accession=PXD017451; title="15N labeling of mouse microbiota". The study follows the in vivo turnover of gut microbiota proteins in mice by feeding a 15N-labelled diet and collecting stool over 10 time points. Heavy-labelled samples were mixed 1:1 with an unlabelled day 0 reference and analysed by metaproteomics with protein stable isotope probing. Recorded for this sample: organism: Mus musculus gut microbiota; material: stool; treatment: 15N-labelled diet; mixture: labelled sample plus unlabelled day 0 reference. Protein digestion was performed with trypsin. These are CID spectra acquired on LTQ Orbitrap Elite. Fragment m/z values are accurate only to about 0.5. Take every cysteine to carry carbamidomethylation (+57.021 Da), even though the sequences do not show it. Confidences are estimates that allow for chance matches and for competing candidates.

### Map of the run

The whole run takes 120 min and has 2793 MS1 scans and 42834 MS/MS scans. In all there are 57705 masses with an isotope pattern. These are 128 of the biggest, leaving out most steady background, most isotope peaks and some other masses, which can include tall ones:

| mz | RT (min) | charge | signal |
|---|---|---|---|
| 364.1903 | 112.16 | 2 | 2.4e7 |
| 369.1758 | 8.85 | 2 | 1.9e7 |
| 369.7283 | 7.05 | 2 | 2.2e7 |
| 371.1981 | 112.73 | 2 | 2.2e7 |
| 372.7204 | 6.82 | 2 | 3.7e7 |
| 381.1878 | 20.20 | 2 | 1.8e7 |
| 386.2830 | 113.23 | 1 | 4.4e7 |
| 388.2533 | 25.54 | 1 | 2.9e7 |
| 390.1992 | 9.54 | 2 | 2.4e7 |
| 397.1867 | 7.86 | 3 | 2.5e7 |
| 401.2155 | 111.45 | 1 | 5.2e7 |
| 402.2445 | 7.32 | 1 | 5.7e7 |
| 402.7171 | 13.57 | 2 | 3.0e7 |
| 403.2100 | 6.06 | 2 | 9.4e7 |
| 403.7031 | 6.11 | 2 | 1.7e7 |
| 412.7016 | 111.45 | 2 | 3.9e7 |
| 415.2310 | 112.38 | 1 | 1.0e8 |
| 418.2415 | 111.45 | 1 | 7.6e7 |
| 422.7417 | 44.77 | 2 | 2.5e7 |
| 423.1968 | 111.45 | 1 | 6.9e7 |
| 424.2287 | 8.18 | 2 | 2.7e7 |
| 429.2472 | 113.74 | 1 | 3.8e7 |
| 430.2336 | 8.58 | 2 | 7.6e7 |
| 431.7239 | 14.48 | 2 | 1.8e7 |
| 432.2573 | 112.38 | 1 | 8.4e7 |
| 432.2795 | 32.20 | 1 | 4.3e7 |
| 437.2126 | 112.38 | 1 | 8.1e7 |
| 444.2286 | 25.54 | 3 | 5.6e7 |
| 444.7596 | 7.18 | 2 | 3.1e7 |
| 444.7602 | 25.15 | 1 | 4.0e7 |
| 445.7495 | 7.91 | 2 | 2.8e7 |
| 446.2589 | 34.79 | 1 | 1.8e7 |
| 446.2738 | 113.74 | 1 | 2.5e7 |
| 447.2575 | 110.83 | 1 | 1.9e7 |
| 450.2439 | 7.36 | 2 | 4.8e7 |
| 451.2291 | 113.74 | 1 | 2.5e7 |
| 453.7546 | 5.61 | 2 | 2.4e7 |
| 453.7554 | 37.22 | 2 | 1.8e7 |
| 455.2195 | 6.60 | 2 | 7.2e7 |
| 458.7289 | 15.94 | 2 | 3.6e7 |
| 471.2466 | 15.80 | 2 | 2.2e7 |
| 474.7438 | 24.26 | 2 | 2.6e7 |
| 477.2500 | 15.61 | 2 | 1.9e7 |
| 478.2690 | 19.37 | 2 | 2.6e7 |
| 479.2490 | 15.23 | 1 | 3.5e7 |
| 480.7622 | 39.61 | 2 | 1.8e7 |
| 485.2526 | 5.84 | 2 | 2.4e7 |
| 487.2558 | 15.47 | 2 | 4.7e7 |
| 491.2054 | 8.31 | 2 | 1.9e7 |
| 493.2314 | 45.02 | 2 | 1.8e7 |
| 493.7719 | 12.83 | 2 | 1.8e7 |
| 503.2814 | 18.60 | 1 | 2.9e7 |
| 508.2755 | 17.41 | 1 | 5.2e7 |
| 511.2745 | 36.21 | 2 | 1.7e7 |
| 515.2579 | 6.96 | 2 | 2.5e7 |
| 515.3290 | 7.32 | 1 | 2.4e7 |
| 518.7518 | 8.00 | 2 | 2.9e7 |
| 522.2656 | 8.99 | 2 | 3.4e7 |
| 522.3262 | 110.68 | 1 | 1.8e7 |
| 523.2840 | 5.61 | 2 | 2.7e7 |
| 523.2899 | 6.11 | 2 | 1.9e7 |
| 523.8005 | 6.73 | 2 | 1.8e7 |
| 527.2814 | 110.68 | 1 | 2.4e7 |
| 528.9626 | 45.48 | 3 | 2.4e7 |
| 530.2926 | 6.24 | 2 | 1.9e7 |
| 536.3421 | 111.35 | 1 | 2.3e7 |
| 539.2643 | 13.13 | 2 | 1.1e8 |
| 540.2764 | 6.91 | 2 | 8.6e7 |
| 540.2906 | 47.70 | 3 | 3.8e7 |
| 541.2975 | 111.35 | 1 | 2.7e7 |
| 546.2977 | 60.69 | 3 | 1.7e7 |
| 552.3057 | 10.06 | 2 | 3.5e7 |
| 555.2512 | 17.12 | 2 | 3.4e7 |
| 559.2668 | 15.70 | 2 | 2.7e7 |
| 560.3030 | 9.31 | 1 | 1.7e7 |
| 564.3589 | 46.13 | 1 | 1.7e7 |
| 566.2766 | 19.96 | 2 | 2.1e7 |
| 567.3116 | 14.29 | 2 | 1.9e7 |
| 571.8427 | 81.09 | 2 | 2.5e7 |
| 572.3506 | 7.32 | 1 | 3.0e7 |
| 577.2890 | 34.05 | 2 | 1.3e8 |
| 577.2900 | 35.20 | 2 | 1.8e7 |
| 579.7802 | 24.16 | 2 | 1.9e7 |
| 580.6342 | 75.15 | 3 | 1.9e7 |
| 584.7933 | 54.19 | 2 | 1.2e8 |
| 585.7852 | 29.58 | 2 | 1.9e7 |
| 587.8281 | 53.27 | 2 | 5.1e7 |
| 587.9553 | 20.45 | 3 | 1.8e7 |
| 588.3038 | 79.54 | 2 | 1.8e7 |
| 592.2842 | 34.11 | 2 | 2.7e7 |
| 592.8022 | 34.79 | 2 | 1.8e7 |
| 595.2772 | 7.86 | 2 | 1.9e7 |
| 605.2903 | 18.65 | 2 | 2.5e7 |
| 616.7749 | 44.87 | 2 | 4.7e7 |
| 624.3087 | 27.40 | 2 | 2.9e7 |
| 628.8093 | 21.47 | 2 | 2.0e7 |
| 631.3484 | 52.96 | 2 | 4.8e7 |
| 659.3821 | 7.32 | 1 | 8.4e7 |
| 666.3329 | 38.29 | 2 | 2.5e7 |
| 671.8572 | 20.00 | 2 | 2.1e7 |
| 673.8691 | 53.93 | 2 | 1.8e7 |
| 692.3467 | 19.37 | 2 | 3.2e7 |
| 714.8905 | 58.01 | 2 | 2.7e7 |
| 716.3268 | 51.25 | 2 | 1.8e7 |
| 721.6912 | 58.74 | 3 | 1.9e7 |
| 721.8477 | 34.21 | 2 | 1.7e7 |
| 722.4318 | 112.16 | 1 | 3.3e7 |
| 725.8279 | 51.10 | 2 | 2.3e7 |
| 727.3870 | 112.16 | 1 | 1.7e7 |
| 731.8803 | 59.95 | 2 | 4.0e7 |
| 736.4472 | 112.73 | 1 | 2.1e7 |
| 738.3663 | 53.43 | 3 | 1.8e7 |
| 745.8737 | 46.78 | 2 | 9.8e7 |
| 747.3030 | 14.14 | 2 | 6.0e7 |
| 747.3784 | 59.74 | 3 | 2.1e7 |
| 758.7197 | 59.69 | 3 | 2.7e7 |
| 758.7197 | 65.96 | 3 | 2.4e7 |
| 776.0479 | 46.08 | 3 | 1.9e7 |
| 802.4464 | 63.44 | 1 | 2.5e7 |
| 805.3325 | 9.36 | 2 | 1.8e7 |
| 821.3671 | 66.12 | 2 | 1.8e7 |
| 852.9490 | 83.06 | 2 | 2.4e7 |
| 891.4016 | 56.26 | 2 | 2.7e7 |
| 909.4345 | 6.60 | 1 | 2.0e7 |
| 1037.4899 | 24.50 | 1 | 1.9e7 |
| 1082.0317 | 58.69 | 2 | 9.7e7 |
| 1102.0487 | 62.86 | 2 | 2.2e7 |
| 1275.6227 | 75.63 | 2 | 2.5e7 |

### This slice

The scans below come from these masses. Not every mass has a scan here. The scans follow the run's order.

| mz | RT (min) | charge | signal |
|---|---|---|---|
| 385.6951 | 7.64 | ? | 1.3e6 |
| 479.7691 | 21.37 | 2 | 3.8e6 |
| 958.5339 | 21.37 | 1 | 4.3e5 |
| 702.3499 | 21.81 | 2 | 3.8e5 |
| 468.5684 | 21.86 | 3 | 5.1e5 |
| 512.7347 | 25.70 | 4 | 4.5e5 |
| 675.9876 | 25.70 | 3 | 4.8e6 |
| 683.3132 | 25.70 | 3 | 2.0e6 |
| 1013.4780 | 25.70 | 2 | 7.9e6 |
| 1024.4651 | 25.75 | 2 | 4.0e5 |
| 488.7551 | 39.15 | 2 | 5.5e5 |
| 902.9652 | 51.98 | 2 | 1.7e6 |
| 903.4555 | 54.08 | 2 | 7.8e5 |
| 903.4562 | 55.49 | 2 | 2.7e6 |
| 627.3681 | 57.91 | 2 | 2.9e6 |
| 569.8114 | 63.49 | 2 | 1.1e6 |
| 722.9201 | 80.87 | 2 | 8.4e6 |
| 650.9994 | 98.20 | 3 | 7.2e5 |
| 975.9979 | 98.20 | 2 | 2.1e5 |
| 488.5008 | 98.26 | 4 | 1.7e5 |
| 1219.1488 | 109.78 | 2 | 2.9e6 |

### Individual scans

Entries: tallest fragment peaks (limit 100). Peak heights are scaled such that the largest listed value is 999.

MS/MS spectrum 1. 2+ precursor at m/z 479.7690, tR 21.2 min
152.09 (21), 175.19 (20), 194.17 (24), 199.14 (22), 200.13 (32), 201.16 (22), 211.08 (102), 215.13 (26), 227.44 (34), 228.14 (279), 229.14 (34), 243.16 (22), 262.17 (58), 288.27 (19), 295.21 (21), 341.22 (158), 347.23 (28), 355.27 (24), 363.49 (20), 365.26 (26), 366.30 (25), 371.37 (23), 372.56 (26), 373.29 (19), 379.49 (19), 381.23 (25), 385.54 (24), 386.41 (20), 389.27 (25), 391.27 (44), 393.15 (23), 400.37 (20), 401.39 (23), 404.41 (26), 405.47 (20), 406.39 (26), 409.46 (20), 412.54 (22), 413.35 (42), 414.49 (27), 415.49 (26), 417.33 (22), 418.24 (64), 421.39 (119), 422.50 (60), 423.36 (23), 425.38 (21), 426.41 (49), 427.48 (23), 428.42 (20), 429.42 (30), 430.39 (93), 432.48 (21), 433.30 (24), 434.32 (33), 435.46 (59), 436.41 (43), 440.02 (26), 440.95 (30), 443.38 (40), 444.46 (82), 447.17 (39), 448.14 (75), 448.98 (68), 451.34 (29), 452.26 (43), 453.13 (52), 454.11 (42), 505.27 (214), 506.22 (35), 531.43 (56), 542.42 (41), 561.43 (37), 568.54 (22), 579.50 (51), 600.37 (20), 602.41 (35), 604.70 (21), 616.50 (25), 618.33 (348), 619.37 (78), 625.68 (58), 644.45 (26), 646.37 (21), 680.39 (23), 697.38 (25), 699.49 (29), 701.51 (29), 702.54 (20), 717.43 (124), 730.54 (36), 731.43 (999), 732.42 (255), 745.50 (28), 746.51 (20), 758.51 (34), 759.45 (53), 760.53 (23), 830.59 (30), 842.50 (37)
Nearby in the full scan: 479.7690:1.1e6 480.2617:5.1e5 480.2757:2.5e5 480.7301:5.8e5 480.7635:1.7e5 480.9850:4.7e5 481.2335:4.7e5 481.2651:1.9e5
What it could be:
1. VQLLNESR (confidence 0.99)
Annotated peaks:
175.19: y(1)
200.13: a(2)
211.08: b(2)-NH3
228.14: b(2)
262.17: y(2)
341.22: b(3)
391.27: y(3)
421.39: y(7)-H2O++
430.39: y(7)++
505.27: y(4)
506.22: y(4) M+1
600.37: y(5)-H2O
618.33: y(5)
619.37: y(5) M+1
680.39: b(6)-NH3
697.38: b(6)
731.43: y(6)
732.42: y(6) M+1
842.50: y(7)-NH3

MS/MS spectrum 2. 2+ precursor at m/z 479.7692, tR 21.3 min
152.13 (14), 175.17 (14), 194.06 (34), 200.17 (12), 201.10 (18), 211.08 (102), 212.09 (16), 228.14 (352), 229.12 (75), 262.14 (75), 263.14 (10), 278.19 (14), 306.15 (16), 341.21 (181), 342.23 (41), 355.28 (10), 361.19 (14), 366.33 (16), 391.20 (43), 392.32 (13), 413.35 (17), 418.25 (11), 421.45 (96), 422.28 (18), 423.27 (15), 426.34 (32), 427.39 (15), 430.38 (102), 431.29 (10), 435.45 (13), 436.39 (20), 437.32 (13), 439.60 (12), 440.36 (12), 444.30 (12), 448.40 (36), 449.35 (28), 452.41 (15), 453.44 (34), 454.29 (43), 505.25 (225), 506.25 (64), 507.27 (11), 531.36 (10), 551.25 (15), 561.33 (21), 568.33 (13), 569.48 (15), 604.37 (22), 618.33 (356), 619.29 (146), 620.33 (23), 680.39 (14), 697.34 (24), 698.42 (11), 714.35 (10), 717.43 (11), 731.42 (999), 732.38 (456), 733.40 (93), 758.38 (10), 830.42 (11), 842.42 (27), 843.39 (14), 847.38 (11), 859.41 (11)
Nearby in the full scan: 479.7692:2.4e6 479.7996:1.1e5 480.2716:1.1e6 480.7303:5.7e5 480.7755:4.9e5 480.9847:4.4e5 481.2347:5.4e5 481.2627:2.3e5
Same precursor as scan 1 and at about the same time. Shared peaks include that scan's b(3), b(6), y(2), y(3), y(4), y(5), y(6) and y(7)++.
What it could be:
1. VQLLNESR (confidence 0.99)
Annotated peaks:
211.08: b(2)-NH3
228.14: b(2)
262.14: y(2)
341.21: b(3)
391.20: y(3)
392.32: y(3) M+1
421.45: y(7)-H2O++
426.34: a(4)
430.38: y(7)++
454.29: b(4)
505.25: y(4)
506.25: y(4) M+1
618.33: y(5)
619.29: y(5) M+1
697.34: b(6)
698.42: b(6) M+1
731.42: y(6)
732.38: y(6) M+1
842.42: y(7)-NH3
843.39: y(7)-NH3 M+1

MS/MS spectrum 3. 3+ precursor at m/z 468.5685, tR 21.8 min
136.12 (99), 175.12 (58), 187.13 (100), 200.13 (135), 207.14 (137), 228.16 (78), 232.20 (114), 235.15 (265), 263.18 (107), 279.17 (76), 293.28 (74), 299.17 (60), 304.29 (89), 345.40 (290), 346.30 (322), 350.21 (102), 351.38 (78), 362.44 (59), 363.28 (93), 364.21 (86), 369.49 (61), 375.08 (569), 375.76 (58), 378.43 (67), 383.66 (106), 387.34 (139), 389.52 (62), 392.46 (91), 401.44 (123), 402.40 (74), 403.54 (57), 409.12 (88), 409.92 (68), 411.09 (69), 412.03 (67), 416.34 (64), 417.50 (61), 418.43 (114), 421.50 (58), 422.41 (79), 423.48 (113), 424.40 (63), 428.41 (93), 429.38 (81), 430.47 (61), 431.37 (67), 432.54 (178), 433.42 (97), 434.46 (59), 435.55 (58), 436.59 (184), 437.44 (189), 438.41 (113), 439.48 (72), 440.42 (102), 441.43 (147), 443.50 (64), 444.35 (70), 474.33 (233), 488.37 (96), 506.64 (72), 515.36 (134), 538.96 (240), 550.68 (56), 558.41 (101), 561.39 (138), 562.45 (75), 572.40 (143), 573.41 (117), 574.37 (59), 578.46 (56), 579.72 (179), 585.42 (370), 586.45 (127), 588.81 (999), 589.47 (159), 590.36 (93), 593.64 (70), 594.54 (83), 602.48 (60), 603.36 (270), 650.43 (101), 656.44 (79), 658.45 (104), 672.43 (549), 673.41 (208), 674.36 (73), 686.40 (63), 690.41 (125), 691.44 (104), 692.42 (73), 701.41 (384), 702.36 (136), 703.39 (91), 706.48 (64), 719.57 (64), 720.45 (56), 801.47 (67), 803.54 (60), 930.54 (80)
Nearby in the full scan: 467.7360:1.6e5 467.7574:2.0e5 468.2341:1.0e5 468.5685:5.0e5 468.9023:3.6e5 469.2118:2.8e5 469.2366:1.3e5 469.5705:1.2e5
What it could be:
1. NIYHSSVEVAER (confidence 0.99)
Annotated peaks:
136.12: immonium Y
175.12: y(1)
200.13: a(2)
228.16: b(2)
304.29: y(2)
363.28: a(3)
375.08: y(3)
401.44: b(7)++
474.33: y(4)
515.36: b(9)++
588.81: y(10)++
603.36: y(5)
801.47: b(7)
930.54: b(8)

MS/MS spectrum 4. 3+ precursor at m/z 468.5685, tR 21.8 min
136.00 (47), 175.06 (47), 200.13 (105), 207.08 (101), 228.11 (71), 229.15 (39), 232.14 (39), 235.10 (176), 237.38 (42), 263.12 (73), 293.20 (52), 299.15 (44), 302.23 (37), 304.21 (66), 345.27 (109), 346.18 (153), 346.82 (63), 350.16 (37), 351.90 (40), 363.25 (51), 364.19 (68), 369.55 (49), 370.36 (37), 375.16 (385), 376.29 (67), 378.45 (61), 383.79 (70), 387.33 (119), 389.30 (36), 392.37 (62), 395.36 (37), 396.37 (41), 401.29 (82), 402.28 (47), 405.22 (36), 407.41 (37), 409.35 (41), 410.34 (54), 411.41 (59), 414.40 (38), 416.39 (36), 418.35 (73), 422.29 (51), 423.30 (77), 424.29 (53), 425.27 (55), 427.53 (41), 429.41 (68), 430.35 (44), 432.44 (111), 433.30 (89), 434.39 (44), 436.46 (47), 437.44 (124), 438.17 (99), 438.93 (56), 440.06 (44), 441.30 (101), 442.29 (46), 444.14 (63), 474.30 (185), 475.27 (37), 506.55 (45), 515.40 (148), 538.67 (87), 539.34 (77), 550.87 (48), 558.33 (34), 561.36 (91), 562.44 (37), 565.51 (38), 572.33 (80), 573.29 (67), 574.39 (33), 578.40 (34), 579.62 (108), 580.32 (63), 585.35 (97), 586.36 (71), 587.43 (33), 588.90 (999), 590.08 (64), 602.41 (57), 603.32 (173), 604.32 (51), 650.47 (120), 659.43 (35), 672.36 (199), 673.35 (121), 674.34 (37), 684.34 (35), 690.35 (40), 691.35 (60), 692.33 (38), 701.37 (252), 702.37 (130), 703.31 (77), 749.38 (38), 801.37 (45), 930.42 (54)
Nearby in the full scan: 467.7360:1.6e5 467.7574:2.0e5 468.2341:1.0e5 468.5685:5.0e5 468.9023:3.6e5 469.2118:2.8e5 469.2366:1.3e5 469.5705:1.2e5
Same precursor as scan 3 and at about the same time. Recurring here: scan 3's b(8), b(9)++, y(1), y(2), y(3), y(4), y(5) and y(10)++.
What it could be:
1. NIYHSSVEVAER (confidence 0.99)
Annotated peaks:
136.00: immonium Y
175.06: y(1)
200.13: a(2)
228.11: b(2)
304.21: y(2)
363.25: a(3)
375.16: y(3)
376.29: y(3) M+1
401.29: b(7)++
474.30: y(4)
475.27: y(4) M+1
515.40: b(9)++
585.35: y(5)-H2O
588.90: y(10)++
603.32: y(5)
604.32: y(5) M+1
702.37: y(6) or b(6)
801.37: b(7)
930.42: b(8)

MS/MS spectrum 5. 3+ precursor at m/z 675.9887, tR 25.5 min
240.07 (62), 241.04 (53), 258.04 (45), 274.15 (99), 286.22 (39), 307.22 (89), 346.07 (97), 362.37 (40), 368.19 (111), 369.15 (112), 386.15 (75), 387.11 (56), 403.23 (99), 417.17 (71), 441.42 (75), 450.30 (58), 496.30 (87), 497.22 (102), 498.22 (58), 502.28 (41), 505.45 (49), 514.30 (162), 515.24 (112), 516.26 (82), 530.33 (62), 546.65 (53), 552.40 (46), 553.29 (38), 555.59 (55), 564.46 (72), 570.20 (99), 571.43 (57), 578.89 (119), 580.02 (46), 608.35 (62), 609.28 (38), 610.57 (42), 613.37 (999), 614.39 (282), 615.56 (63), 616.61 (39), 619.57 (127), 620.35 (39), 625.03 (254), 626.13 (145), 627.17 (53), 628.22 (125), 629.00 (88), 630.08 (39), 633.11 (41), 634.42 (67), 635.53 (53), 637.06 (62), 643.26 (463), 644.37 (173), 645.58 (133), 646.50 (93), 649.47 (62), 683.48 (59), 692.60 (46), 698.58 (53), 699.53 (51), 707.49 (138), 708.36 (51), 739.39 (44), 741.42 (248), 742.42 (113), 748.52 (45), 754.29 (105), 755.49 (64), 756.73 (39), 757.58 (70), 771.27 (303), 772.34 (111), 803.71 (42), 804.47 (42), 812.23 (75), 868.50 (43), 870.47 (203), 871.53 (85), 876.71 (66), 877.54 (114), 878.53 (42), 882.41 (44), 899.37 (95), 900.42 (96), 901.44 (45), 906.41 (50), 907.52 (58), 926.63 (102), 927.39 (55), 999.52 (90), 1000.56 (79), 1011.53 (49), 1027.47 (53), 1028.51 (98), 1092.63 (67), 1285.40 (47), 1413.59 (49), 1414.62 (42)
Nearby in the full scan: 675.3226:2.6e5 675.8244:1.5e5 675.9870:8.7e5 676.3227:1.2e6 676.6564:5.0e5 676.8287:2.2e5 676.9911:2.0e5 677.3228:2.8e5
What it could be:
1. EQQQEQQQEEQPLEVR (confidence 0.99)
Annotated peaks:
240.07: b(2)-H2O
258.04: b(2)
274.15: y(2)
307.22: y(5)++
368.19: b(3)-H2O
369.15: b(3)-NH3
403.23: y(3)
496.30: b(4)-H2O
497.22: b(4)-NH3
514.30: b(4) or b(8)++
564.46: y(9)++
578.89: b(9)++
613.37: y(5)
614.39: y(5) M+1
628.22: y(10)++
643.26: b(5) or b(10)++
707.49: b(11)++
741.42: y(6)
742.42: y(6) M+1
754.29: b(6)-NH3
755.49: b(6)-NH3 M+1
771.27: b(6)
772.34: b(6) M+1
870.47: y(7)
871.53: y(7) M+1
882.41: b(7)-NH3
899.37: b(7)
926.63: b(15)++
999.52: y(8)
1027.47: b(8)
1413.59: b(11)
1414.62: b(11) M+1

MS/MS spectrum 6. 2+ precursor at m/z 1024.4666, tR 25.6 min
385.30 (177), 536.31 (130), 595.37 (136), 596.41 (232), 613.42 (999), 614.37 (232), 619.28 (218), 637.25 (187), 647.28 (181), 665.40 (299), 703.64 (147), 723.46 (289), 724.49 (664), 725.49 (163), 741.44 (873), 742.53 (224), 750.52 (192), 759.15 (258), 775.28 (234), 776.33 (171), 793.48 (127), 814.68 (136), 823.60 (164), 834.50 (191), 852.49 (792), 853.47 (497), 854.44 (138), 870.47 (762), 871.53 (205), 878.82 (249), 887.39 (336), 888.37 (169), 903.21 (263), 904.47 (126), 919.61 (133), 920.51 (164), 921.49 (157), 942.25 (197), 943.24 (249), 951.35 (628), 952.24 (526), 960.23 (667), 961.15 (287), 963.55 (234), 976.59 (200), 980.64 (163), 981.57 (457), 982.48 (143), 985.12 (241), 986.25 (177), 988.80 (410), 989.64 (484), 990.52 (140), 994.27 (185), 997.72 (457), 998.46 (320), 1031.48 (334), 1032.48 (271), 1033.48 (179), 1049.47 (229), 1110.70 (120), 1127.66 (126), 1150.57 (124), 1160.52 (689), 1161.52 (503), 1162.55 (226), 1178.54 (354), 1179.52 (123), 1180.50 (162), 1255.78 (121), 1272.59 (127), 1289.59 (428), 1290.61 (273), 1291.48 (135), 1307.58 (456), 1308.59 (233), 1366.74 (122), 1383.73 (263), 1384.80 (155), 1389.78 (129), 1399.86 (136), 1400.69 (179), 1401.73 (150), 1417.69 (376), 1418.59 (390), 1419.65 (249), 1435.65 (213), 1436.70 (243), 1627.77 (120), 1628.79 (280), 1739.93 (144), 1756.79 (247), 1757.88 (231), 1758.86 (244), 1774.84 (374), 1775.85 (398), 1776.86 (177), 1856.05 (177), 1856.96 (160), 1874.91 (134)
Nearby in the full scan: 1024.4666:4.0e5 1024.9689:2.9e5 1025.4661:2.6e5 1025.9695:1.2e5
Against scan 5, the neutral mass is about 21.97 Da heavier. Shared peaks include that scan's y(5), y(6) and y(7). Moved by the same mass: scan 5's b(6) to 793.48, b(8) to 1049.47, b(11) to 1435.65.
What it could be:
1. EQQQEQQQEEQPLEVR plus a sodium ion in place of a proton (+21.982 Da), site not determined (confidence 0.90)
Annotated peaks:
385.30: y(3)-H2O
536.31: b(4)
595.37: y(5)-H2O
596.41: y(5)-NH3
613.42: y(5)
614.37: y(5) M+1
637.25: a(5)
647.28: b(5)-H2O
665.40: b(5)
723.46: y(6)-H2O
724.49: y(6)-NH3
725.49: y(6)-NH3 M+1
741.44: y(6)
742.53: y(6) M+1
775.28: b(6)-H2O
793.48: b(6)
852.49: y(7)-H2O
853.47: y(7)-H2O M+1
870.47: y(7)
871.53: y(7) M+1
904.47: b(7)-NH3
1031.48: b(8)-H2O
1049.47: b(8)
1127.66: y(9)
1150.57: a(9)
1160.52: b(9)-H2O
1161.52: b(9)-H2O M+1
1178.54: b(9)
1179.52: b(9) M+1
1255.78: y(10)
1289.59: b(10)-H2O
1290.61: b(10)-H2O M+1
1307.58: b(10)
1308.59: b(10) M+1
1366.74: y(11)-NH3
1383.73: y(11)
1384.80: y(11) M+1
1417.69: b(11)-H2O
1418.59: b(11)-NH3
1419.65: b(11)-NH3 M+1
1435.65: b(11)
1627.77: b(13)-H2O
1628.79: b(13)-NH3
1756.79: b(14)-H2O
1757.88: b(14)-H2O M+1
1774.84: b(14)
1775.85: b(14) M+1

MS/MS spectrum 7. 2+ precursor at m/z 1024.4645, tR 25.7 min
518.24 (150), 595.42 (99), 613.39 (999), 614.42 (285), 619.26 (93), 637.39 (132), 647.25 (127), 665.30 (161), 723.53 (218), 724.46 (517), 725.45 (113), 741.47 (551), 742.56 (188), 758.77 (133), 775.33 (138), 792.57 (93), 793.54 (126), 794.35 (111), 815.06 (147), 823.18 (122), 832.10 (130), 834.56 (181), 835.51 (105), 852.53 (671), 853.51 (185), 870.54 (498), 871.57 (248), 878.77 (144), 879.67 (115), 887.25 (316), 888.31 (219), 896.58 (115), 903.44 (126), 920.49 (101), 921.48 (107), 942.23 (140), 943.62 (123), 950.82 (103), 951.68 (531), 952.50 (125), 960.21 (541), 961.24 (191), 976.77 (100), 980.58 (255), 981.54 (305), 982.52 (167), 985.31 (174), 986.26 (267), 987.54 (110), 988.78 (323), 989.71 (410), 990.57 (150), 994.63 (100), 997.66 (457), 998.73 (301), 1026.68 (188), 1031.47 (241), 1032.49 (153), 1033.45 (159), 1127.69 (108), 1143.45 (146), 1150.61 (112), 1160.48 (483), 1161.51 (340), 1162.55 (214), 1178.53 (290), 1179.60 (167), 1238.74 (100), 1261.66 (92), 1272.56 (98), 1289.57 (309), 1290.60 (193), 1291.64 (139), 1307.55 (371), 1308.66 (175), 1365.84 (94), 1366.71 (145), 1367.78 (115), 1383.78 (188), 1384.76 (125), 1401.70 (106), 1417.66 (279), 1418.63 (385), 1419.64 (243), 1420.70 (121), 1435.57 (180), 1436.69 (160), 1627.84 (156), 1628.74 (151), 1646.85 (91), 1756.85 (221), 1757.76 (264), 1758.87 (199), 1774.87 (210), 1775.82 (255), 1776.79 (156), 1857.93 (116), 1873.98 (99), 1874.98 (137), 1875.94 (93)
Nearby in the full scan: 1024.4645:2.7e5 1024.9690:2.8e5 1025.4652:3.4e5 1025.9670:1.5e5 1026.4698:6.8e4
What it could be: no confident match

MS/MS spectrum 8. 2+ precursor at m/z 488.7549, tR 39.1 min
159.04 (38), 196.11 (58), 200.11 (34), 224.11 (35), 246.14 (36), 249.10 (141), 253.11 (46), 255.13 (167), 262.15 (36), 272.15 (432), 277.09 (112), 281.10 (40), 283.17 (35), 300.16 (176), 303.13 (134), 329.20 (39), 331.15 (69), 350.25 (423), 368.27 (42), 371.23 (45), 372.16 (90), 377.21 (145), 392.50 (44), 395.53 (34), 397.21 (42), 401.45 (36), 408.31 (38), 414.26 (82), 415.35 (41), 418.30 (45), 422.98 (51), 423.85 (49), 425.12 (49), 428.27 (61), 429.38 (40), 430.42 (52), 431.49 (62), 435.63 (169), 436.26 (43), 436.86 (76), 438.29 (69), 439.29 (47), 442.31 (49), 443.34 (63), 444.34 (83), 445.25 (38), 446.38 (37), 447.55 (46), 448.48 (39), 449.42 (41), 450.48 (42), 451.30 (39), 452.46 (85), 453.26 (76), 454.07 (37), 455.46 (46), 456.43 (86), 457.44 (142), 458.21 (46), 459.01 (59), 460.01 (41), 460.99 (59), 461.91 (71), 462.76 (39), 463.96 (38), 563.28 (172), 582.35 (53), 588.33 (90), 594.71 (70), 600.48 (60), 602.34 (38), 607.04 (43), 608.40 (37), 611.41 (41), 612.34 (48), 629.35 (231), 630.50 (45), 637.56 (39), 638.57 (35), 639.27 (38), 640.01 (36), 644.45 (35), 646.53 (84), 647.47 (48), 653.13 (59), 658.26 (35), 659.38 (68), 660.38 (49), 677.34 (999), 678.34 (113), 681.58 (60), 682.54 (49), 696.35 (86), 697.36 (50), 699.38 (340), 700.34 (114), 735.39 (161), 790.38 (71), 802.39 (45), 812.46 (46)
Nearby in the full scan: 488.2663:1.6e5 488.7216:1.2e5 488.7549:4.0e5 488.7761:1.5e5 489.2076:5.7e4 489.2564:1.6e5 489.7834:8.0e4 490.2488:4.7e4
What it could be:
1. WINSVMAR (confidence 0.99)
Annotated peaks:
246.14: y(2)
272.15: a(2)
300.16: b(2)
377.21: y(3)
397.21: b(3)-NH3
414.26: b(3)
563.28: y(5)
582.35: b(5)-H2O
659.38: y(6)-H2O
677.34: y(6)
678.34: y(6) M+1
790.38: y(7)
802.39: b(7)

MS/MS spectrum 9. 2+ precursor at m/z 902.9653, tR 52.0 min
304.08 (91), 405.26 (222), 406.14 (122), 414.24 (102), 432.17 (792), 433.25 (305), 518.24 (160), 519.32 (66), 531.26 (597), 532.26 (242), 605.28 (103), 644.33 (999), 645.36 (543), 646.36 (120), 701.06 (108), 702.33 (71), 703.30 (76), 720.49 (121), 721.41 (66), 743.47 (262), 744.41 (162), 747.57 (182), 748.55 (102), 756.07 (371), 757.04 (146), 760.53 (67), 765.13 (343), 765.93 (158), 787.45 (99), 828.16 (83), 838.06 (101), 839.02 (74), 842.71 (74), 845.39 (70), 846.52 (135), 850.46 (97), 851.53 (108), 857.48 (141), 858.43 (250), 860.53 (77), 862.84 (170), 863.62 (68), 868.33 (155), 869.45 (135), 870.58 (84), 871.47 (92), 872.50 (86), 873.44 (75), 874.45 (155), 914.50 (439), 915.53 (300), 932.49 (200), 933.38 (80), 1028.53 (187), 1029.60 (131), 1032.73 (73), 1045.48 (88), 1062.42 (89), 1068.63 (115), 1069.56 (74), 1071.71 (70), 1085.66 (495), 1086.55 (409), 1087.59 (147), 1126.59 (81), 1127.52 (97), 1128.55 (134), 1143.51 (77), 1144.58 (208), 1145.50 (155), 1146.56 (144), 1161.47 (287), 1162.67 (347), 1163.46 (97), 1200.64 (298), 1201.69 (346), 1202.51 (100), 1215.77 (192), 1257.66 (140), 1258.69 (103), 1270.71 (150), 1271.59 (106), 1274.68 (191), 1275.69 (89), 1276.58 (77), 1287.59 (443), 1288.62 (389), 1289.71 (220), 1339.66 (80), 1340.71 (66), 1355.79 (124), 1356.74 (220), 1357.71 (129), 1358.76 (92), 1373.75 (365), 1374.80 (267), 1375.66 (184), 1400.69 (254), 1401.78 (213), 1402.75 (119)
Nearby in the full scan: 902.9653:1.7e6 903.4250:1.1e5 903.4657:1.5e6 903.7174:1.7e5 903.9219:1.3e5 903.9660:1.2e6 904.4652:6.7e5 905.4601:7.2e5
What it could be:
1. LYQLSDGNGNVLVQER (confidence 0.99)
Annotated peaks:
304.08: y(2)
405.26: b(3)
414.24: y(3)-H2O
432.17: y(3)
433.25: y(3) M+1
518.24: b(4)
519.32: b(4) M+1
531.26: y(4)
532.26: y(4) M+1
605.28: b(5)
644.33: y(5)
645.36: y(5) M+1
701.06: y(13)++
702.33: b(6)-H2O
703.30: b(6)-NH3
720.49: b(6)
721.41: b(6) M+1
743.47: y(6)
744.41: y(6) M+1
760.53: b(7)-NH3
765.13: y(14)++
846.52: y(15)++
857.48: y(7)
874.45: b(8)-NH3
914.50: y(8)
915.53: y(8) M+1
1028.53: y(9)
1029.60: y(9) M+1
1045.48: b(10)-NH3
1062.42: b(10)
1085.66: y(10)
1086.55: y(10) M+1
1143.51: b(11)-H2O
1144.58: b(11)-NH3
1145.50: b(11)-NH3 M+1
1161.47: b(11)
1200.64: y(11)
1257.66: b(12)-NH3
1258.69: b(12)-NH3 M+1
1274.68: b(12)
1275.69: b(12) M+1
1287.59: y(12)
1288.62: y(12) M+1
1356.74: b(13)-NH3
1357.71: b(13)-NH3 M+1
1373.75: b(13)
1374.80: b(13) M+1
1400.69: y(13)
1401.78: y(13) M+1

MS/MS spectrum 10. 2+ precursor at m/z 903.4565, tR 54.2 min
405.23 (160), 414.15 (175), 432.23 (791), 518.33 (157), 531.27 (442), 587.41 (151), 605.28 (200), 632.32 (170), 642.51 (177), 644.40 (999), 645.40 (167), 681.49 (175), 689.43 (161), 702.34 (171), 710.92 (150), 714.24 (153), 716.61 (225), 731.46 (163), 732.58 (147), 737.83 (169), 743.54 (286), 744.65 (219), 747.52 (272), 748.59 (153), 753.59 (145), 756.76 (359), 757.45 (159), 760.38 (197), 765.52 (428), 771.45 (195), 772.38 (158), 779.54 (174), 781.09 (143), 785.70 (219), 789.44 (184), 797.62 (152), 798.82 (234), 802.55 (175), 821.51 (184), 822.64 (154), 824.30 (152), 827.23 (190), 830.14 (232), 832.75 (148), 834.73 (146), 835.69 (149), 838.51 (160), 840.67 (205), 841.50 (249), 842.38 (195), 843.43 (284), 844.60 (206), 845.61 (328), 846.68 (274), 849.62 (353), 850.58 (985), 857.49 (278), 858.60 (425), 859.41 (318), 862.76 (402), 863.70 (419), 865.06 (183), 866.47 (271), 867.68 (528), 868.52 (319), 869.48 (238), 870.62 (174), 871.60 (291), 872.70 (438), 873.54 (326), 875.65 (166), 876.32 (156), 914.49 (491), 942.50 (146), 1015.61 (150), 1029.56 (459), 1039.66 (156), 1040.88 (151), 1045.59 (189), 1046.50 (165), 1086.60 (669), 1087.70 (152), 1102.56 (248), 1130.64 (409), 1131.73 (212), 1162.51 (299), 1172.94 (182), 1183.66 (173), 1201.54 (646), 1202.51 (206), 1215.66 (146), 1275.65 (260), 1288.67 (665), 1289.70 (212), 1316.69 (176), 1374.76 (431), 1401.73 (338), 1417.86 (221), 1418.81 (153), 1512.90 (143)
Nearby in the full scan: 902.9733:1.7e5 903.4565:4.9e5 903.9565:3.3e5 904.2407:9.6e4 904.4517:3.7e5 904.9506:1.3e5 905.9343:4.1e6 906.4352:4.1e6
Compared with scan 9, the neutral mass is about 0.98 Da heavier. Shared peaks include scan 9's b(5), y(3), y(4), y(5), y(6), y(7), y(8) and y(14)++.
What it could be:
1. LYQLSDGN(deam)GNVLVQER (confidence 0.98)
Annotated peaks:
405.23: b(3)
432.23: y(3)
518.33: b(4)
531.27: y(4)
587.41: b(5)-H2O
605.28: b(5)
644.40: y(5)
645.40: y(5) M+1
702.34: b(6)-H2O
743.54: y(6)
760.38: b(7)-NH3
765.52: y(14)++
857.49: y(7)
914.49: y(8)
1029.56: y(9)
1086.60: y(10)
1087.70: y(10) M+1
1162.51: b(11)
1201.54: y(11)
1202.51: y(11) M+1
1275.65: b(12)
1288.67: y(12)
1289.70: y(12) M+1
1374.76: b(13)
1401.73: y(13)

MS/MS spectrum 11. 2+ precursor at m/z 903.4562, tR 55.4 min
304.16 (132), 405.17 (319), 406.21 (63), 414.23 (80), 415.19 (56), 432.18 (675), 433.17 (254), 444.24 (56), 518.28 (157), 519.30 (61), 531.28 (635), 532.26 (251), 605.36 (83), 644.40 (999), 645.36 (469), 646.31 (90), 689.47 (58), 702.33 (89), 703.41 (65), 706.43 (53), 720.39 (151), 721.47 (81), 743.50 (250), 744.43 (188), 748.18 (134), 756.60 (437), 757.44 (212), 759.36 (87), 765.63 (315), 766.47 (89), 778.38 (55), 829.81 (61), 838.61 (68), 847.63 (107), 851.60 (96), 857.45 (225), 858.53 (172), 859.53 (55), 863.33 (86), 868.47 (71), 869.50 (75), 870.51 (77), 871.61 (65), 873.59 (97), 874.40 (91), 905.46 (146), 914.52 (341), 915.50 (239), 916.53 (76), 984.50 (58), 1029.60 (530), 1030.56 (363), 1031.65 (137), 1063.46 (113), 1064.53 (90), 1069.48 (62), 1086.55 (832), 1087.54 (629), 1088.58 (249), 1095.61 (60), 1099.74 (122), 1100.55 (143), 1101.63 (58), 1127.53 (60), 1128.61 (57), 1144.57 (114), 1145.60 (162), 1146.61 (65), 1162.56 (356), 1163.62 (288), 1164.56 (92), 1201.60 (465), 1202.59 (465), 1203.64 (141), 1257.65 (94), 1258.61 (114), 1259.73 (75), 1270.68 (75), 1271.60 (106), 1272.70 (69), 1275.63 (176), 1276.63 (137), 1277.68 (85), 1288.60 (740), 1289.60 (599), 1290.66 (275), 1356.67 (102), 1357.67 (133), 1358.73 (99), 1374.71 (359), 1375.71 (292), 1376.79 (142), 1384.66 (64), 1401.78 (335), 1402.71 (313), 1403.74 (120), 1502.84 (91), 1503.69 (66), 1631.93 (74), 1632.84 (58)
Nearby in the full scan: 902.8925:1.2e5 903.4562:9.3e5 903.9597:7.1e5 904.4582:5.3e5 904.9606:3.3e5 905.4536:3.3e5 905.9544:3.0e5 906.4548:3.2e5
Same precursor as scan 10. Recurring here: that scan's y(7), y(8), y(9), y(10), y(11), y(12), y(13) and y(14)++.
What it could be:
1. LYQLSDGN(deam)GNVLVQER (confidence 0.75)
2. LYQLSDGNGN(deam)VLVQER (confidence 0.20)
Annotated peaks (first sequence):
304.16: y(2)
405.17: b(3)
406.21: b(3) M+1
414.23: y(3)-H2O
432.18: y(3)
433.17: y(3) M+1
518.28: b(4)
519.30: b(4) M+1
531.28: y(4)
532.26: y(4) M+1
605.36: b(5)
644.40: y(5)
645.36: y(5) M+1
702.33: b(6)-H2O
720.39: b(6)
721.47: b(6) M+1
743.50: y(6)
759.36: b(7)-H2O
765.63: y(14)++
857.45: y(7)
914.52: y(8)
915.50: y(8) M+1
1029.60: y(9)
1030.56: y(9) M+1
1063.46: b(10)
1064.53: b(10) M+1
1069.48: y(10)-NH3
1086.55: y(10)
1087.54: y(10) M+1
1144.57: b(11)-H2O
1145.60: b(11)-NH3
1146.61: b(11)-NH3 M+1
1162.56: b(11)
1163.62: b(11) M+1
1201.60: y(11)
1257.65: b(12)-H2O
1258.61: b(12)-NH3
1259.73: b(12)-NH3 M+1
1270.68: y(12)-H2O
1271.60: y(12)-NH3
1272.70: y(12)-NH3 M+1
1275.63: b(12)
1276.63: b(12) M+1
1288.60: y(12)
1289.60: y(12) M+1
1356.67: b(13)-H2O
1357.67: b(13)-NH3
1358.73: b(13)-NH3 M+1
1374.71: b(13)
1375.71: b(13) M+1
1384.66: y(13)-NH3
1401.78: y(13)
1402.71: y(13) M+1
1502.84: b(14)
1503.69: b(14) M+1
1631.93: b(15)
1632.84: b(15) M+1

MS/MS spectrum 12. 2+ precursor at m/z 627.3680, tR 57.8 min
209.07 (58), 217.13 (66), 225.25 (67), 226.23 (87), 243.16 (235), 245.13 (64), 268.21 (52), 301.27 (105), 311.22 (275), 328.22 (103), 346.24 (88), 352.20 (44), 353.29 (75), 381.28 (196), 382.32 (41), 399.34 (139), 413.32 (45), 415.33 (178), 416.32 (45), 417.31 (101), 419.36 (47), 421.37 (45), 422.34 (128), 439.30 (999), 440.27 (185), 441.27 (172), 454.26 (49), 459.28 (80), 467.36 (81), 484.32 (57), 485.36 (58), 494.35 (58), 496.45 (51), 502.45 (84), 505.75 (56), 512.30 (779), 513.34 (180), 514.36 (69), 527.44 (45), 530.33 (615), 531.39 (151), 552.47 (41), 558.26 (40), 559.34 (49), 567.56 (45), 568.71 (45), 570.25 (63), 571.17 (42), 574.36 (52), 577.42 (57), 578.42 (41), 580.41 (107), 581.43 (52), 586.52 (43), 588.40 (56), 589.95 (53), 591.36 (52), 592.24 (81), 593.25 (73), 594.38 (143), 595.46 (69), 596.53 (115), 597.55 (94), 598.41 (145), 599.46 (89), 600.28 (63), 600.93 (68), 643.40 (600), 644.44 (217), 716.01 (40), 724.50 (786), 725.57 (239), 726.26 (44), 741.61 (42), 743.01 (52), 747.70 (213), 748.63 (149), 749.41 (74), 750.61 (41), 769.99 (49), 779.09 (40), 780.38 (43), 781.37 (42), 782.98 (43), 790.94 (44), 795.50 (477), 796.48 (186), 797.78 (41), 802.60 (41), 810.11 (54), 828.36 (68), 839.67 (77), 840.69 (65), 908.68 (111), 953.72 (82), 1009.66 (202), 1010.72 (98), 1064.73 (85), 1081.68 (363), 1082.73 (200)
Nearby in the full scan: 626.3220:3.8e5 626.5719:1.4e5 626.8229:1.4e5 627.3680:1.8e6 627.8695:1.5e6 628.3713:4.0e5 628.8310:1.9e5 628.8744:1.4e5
What it could be:
1. MITLAIPVNKPG (confidence 0.99)
Annotated peaks:
217.13: a(2)
245.13: b(2)
301.27: y(3)
328.22: b(3)-H2O
346.24: b(3)
415.33: y(4)
416.32: y(4) M+1
459.28: b(4)
512.30: b(5)-H2O
513.34: b(5)-H2O M+1
514.36: y(5)
530.33: b(5)
531.39: b(5) M+1
594.38: y(6)-NH3
595.46: y(6)-NH3 M+1
643.40: b(6)
644.44: b(6) M+1
724.50: y(7)
725.57: y(7) M+1
795.50: y(8)
796.48: y(8) M+1
839.67: b(8)
908.68: y(9)
953.72: b(9)
1009.66: y(10)
1010.72: y(10) M+1
1064.73: b(10)-NH3
1081.68: b(10)
1082.73: b(10) M+1

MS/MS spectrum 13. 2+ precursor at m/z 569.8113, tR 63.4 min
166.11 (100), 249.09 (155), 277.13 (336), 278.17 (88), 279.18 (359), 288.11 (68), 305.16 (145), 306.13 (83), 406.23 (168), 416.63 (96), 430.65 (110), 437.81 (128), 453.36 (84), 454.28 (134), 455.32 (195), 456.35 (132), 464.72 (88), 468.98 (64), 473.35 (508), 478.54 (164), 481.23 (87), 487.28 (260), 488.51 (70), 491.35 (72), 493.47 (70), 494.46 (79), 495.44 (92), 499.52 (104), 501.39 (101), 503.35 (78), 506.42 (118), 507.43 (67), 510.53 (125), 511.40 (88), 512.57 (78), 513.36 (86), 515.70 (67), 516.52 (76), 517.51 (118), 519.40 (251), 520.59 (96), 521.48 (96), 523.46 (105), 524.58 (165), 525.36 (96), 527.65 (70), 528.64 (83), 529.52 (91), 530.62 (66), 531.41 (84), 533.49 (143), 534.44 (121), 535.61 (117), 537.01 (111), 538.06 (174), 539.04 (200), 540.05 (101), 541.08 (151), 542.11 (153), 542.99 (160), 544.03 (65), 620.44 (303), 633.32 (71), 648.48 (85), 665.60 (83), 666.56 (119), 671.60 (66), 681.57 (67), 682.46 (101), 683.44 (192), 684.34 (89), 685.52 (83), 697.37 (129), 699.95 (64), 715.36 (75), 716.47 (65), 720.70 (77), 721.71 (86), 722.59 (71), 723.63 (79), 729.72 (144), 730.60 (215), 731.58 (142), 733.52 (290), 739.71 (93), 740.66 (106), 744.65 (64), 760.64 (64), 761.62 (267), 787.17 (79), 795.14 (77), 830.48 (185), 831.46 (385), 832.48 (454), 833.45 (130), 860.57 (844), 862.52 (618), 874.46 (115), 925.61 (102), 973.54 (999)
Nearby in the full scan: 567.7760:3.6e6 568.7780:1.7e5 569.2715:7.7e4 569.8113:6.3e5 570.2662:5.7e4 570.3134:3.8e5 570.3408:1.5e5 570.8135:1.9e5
What it could be:
1. FEEINKVLF (confidence 0.99)
Annotated peaks:
166.11: y(1)
249.09: a(2)
277.13: b(2)
279.18: y(2)
406.23: b(3)
491.35: a(4)
506.42: y(4)
620.44: y(5)
633.32: b(5)
733.52: y(6)
860.57: b(7)
862.52: y(7)
973.54: b(8)

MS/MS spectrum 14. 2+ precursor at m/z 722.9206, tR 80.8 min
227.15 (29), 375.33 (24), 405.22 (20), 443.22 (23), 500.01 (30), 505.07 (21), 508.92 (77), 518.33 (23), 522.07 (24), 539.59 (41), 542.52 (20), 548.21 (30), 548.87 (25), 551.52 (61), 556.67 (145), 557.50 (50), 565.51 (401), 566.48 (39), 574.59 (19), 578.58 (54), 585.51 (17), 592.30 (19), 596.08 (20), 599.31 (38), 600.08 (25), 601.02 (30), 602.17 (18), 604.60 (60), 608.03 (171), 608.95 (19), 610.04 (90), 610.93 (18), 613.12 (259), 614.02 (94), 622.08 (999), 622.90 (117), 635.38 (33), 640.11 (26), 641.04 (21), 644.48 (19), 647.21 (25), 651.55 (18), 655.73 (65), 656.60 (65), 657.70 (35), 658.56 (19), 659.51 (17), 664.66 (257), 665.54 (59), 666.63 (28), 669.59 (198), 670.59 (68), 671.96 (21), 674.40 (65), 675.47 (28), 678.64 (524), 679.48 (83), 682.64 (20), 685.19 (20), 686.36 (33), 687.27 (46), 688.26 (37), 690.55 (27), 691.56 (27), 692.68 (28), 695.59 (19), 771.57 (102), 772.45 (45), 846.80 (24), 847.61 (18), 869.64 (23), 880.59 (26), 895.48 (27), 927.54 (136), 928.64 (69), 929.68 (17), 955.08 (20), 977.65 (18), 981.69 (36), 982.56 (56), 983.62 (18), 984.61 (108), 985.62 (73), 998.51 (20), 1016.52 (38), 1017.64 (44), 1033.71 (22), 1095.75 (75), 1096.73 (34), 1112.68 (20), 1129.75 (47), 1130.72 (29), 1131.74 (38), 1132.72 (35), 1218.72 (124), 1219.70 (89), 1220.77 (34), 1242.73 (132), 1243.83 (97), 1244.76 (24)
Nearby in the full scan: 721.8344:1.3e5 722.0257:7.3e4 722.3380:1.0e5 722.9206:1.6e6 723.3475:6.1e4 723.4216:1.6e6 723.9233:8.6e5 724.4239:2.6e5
What it could be:
1. IISFGPRPLNFLA (confidence 0.99)
Annotated peaks:
227.15: b(2)
443.22: b(4)-H2O
518.33: b(5)
610.04: y(11)++
622.08: b(11)++
669.59: b(12)-H2O++
674.40: y(6)
675.47: y(6) M+1
678.64: b(12)++
771.57: b(7)
772.45: b(7) M+1
927.54: y(8)
928.64: y(8) M+1
981.69: b(9)
984.61: y(9)
985.62: y(9) M+1
1095.75: b(10)
1096.73: b(10) M+1
1131.74: y(10)
1218.72: y(11)
1219.70: y(11) M+1
1242.73: b(11)
1243.83: b(11) M+1

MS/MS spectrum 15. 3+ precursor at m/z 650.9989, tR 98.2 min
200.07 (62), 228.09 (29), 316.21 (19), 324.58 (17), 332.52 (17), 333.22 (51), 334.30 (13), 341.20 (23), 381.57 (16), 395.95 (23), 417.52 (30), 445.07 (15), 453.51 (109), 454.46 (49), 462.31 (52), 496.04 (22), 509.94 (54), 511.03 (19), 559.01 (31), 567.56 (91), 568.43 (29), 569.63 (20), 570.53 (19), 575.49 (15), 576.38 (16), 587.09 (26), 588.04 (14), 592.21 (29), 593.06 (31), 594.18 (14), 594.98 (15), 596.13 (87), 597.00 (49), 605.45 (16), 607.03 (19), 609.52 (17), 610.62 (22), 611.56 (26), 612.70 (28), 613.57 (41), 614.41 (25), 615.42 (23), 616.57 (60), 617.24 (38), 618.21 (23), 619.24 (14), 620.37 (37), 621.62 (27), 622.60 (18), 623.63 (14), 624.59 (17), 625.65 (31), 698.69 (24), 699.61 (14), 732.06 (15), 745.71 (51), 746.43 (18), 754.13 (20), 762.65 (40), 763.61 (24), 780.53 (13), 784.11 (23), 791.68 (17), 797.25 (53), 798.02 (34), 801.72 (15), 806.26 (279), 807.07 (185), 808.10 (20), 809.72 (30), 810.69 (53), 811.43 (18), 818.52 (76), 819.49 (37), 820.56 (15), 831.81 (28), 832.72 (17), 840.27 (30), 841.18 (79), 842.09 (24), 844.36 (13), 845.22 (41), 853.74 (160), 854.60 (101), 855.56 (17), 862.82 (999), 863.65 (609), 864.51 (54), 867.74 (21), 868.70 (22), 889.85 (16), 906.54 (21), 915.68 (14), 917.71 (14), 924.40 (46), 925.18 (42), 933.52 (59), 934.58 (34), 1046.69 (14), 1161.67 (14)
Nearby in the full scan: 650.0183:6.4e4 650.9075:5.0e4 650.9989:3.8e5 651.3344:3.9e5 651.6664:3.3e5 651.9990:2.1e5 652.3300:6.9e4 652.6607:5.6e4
What it could be:
1. NILSQIVDIDGIWEGTR plus a sodium ion in place of a proton (+21.982 Da), site not determined (confidence 0.90)
Annotated peaks:
228.09: b(2)
333.22: y(3)
341.20: b(3)
453.51: b(8)++
462.31: y(4)
567.56: b(10)++
596.13: b(11)++
762.65: y(13)++
806.26: y(14)++
818.52: y(7)
819.49: y(7) M+1
853.74: y(15)-H2O++
862.82: y(15)++
933.52: y(8)
934.58: y(8) M+1

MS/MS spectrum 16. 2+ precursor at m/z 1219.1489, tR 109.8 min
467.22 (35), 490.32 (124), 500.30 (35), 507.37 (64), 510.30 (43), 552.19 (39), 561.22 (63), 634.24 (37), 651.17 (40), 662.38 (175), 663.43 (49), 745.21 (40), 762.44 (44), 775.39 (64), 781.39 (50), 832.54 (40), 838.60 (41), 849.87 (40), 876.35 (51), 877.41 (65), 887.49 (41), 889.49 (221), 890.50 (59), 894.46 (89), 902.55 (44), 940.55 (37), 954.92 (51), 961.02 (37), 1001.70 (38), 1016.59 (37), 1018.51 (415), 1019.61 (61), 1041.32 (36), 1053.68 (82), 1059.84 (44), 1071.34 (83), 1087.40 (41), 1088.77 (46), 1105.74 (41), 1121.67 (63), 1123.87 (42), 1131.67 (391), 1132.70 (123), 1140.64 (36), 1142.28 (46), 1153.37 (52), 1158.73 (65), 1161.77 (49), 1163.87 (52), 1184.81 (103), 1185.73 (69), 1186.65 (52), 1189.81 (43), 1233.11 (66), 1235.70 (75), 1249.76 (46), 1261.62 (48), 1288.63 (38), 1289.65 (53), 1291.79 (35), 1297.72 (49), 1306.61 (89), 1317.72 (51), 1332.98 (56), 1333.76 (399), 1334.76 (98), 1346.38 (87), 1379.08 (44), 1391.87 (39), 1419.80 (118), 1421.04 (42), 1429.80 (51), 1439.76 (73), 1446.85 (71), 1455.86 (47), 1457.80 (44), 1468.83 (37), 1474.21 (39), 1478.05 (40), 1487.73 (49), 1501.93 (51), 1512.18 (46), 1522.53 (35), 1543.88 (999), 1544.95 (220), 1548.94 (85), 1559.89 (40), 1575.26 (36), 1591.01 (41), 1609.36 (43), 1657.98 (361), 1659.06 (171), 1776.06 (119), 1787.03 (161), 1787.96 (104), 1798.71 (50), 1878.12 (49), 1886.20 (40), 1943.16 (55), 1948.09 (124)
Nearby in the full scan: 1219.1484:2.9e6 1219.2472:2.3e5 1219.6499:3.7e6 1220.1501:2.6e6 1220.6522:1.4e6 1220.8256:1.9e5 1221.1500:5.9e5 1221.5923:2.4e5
What it could be:
1. LFAYGVENPIMAIENLTATTLR (confidence 0.99)
Annotated peaks:
467.22: a(4)
490.32: y(4)
662.38: y(6)
663.43: y(6) M+1
762.44: b(7)-H2O
877.41: b(8)-NH3
889.49: y(8)
890.50: y(8) M+1
894.46: b(8)
1018.51: y(9)
1019.61: y(9) M+1
1053.68: y(19)++
1131.67: y(10)
1132.70: y(10) M+1
1235.70: b(11)
1288.63: b(12)-H2O
1289.65: b(12)-NH3
1306.61: b(12)
1333.76: y(12)
1334.76: y(12) M+1
1419.80: b(13)
1429.80: y(13)-NH3
1446.85: y(13)
1543.88: y(14)
1544.95: y(14) M+1
1548.94: b(14)
1657.98: y(15)
1659.06: y(15) M+1
1776.06: b(16)
1787.03: y(16)
1787.96: y(16) M+1
1943.16: y(18)
1948.09: b(18)

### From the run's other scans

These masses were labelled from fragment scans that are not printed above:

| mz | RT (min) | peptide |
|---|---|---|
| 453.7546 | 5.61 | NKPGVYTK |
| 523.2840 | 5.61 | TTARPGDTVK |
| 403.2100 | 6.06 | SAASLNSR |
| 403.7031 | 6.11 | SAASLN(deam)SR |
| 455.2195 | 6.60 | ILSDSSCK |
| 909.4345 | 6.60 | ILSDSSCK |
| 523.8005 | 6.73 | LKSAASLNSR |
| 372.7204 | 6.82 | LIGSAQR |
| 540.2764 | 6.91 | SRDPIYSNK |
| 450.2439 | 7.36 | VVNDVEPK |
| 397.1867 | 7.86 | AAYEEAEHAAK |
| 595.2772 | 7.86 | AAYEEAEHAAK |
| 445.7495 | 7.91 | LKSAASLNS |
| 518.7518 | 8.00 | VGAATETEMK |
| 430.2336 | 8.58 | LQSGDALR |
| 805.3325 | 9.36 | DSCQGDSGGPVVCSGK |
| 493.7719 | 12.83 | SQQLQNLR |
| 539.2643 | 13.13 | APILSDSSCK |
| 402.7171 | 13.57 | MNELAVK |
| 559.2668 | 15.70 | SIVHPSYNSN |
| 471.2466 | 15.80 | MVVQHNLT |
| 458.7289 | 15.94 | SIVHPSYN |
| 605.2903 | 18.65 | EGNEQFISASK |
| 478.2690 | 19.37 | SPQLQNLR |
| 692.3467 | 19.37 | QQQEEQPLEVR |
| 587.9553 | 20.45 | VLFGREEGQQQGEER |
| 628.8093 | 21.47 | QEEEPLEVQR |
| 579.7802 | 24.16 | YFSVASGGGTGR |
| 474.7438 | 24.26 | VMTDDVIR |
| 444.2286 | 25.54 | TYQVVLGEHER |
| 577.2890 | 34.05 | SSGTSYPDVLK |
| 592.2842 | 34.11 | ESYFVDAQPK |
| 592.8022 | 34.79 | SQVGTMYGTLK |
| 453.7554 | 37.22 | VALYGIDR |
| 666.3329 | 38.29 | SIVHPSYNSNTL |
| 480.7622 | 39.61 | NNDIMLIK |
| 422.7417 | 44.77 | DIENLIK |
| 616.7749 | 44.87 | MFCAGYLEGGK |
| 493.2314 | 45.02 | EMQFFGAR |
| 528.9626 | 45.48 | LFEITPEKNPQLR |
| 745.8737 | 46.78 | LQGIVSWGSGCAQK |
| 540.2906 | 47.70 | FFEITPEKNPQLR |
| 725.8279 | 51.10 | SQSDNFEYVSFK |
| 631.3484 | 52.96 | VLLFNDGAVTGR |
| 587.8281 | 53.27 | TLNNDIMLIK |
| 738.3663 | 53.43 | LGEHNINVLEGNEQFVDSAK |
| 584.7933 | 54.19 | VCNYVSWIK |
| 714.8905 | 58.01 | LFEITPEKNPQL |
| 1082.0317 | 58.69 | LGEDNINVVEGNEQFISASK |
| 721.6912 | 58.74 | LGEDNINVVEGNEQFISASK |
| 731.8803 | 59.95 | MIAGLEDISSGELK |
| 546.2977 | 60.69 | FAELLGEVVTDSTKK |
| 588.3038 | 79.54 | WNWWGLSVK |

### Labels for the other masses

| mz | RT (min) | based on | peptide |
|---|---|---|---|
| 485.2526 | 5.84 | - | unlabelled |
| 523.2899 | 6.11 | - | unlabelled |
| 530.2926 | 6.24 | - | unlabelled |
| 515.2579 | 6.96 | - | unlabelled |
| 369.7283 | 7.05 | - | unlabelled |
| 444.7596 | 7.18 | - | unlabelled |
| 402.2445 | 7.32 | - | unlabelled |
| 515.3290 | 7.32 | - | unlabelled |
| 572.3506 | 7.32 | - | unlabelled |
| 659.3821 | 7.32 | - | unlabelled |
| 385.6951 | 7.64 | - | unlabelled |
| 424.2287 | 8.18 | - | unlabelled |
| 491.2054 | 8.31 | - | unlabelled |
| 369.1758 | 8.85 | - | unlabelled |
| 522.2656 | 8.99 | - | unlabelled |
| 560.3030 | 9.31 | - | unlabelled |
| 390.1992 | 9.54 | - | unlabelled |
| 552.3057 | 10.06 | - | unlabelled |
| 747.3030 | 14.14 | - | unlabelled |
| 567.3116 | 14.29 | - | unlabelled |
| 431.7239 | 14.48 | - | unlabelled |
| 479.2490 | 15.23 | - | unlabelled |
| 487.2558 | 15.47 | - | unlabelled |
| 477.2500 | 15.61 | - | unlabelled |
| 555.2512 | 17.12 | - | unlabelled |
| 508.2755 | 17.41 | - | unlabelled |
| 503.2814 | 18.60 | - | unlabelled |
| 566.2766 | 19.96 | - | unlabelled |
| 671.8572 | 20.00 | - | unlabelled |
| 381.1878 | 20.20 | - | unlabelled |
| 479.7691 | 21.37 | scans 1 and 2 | VQLLNESR |
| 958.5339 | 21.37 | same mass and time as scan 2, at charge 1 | VQLLNESR |
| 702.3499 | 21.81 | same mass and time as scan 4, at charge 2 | NIYHSSVEVAER |
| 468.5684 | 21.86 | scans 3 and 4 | NIYHSSVEVAER |
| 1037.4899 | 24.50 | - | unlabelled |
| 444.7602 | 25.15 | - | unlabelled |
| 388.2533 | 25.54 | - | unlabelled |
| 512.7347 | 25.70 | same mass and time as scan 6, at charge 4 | EQQQEQQQEEQPLEVR and a sodium ion in place of a proton (+21.982 Da), position not fixed by the fragments |
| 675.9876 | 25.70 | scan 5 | EQQQEQQQEEQPLEVR |
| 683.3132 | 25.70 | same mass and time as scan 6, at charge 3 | EQQQEQQQEEQPLEVR with a sodium ion in place of a proton (+21.982 Da); the site is not settled |
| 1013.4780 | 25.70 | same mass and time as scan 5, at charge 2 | EQQQEQQQEEQPLEVR |
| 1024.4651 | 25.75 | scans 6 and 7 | EQQQEQQQEEQPLEVR plus a sodium ion in place of a proton (+21.982 Da), site not determined |
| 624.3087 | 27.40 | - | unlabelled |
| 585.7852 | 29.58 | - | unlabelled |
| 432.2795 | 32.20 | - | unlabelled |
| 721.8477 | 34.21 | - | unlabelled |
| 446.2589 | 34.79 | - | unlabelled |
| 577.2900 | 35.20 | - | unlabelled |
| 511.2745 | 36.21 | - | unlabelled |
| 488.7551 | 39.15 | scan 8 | WINSVMAR |
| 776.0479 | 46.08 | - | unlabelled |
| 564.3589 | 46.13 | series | likely an ethoxylated polymer, one of a series 44.026 Da apart in neutral mass |
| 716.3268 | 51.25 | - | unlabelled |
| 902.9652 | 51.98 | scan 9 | LYQLSDGNGNVLVQER |
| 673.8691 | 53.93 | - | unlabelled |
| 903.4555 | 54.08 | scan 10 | LYQLSDGN(deam)GNVLVQER |
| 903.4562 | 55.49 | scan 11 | LYQLSDGN(deam)GNVLVQER (site uncertain) |
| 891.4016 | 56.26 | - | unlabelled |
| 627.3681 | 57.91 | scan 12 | MITLAIPVNKPG |
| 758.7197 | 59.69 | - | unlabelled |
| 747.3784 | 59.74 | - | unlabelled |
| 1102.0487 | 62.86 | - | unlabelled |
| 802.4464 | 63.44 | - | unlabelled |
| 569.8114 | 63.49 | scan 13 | FEEINKVLF |
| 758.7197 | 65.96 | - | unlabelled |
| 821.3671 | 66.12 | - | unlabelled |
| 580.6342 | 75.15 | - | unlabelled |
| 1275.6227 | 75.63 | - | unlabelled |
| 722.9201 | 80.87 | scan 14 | IISFGPRPLNFLA |
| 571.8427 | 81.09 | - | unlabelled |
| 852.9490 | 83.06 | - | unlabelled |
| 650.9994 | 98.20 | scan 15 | NILSQIVDIDGIWEGTR and a sodium ion in place of a proton (+21.982 Da), position not fixed by the fragments |
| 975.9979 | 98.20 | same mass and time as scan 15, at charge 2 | NILSQIVDIDGIWEGTR + a sodium ion in place of a proton (+21.982 Da) (site open) |
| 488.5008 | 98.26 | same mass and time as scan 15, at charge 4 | NILSQIVDIDGIWEGTR with a sodium ion in place of a proton (+21.982 Da); the site is not settled |
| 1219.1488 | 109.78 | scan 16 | LFAYGVENPIMAIENLTATTLR |
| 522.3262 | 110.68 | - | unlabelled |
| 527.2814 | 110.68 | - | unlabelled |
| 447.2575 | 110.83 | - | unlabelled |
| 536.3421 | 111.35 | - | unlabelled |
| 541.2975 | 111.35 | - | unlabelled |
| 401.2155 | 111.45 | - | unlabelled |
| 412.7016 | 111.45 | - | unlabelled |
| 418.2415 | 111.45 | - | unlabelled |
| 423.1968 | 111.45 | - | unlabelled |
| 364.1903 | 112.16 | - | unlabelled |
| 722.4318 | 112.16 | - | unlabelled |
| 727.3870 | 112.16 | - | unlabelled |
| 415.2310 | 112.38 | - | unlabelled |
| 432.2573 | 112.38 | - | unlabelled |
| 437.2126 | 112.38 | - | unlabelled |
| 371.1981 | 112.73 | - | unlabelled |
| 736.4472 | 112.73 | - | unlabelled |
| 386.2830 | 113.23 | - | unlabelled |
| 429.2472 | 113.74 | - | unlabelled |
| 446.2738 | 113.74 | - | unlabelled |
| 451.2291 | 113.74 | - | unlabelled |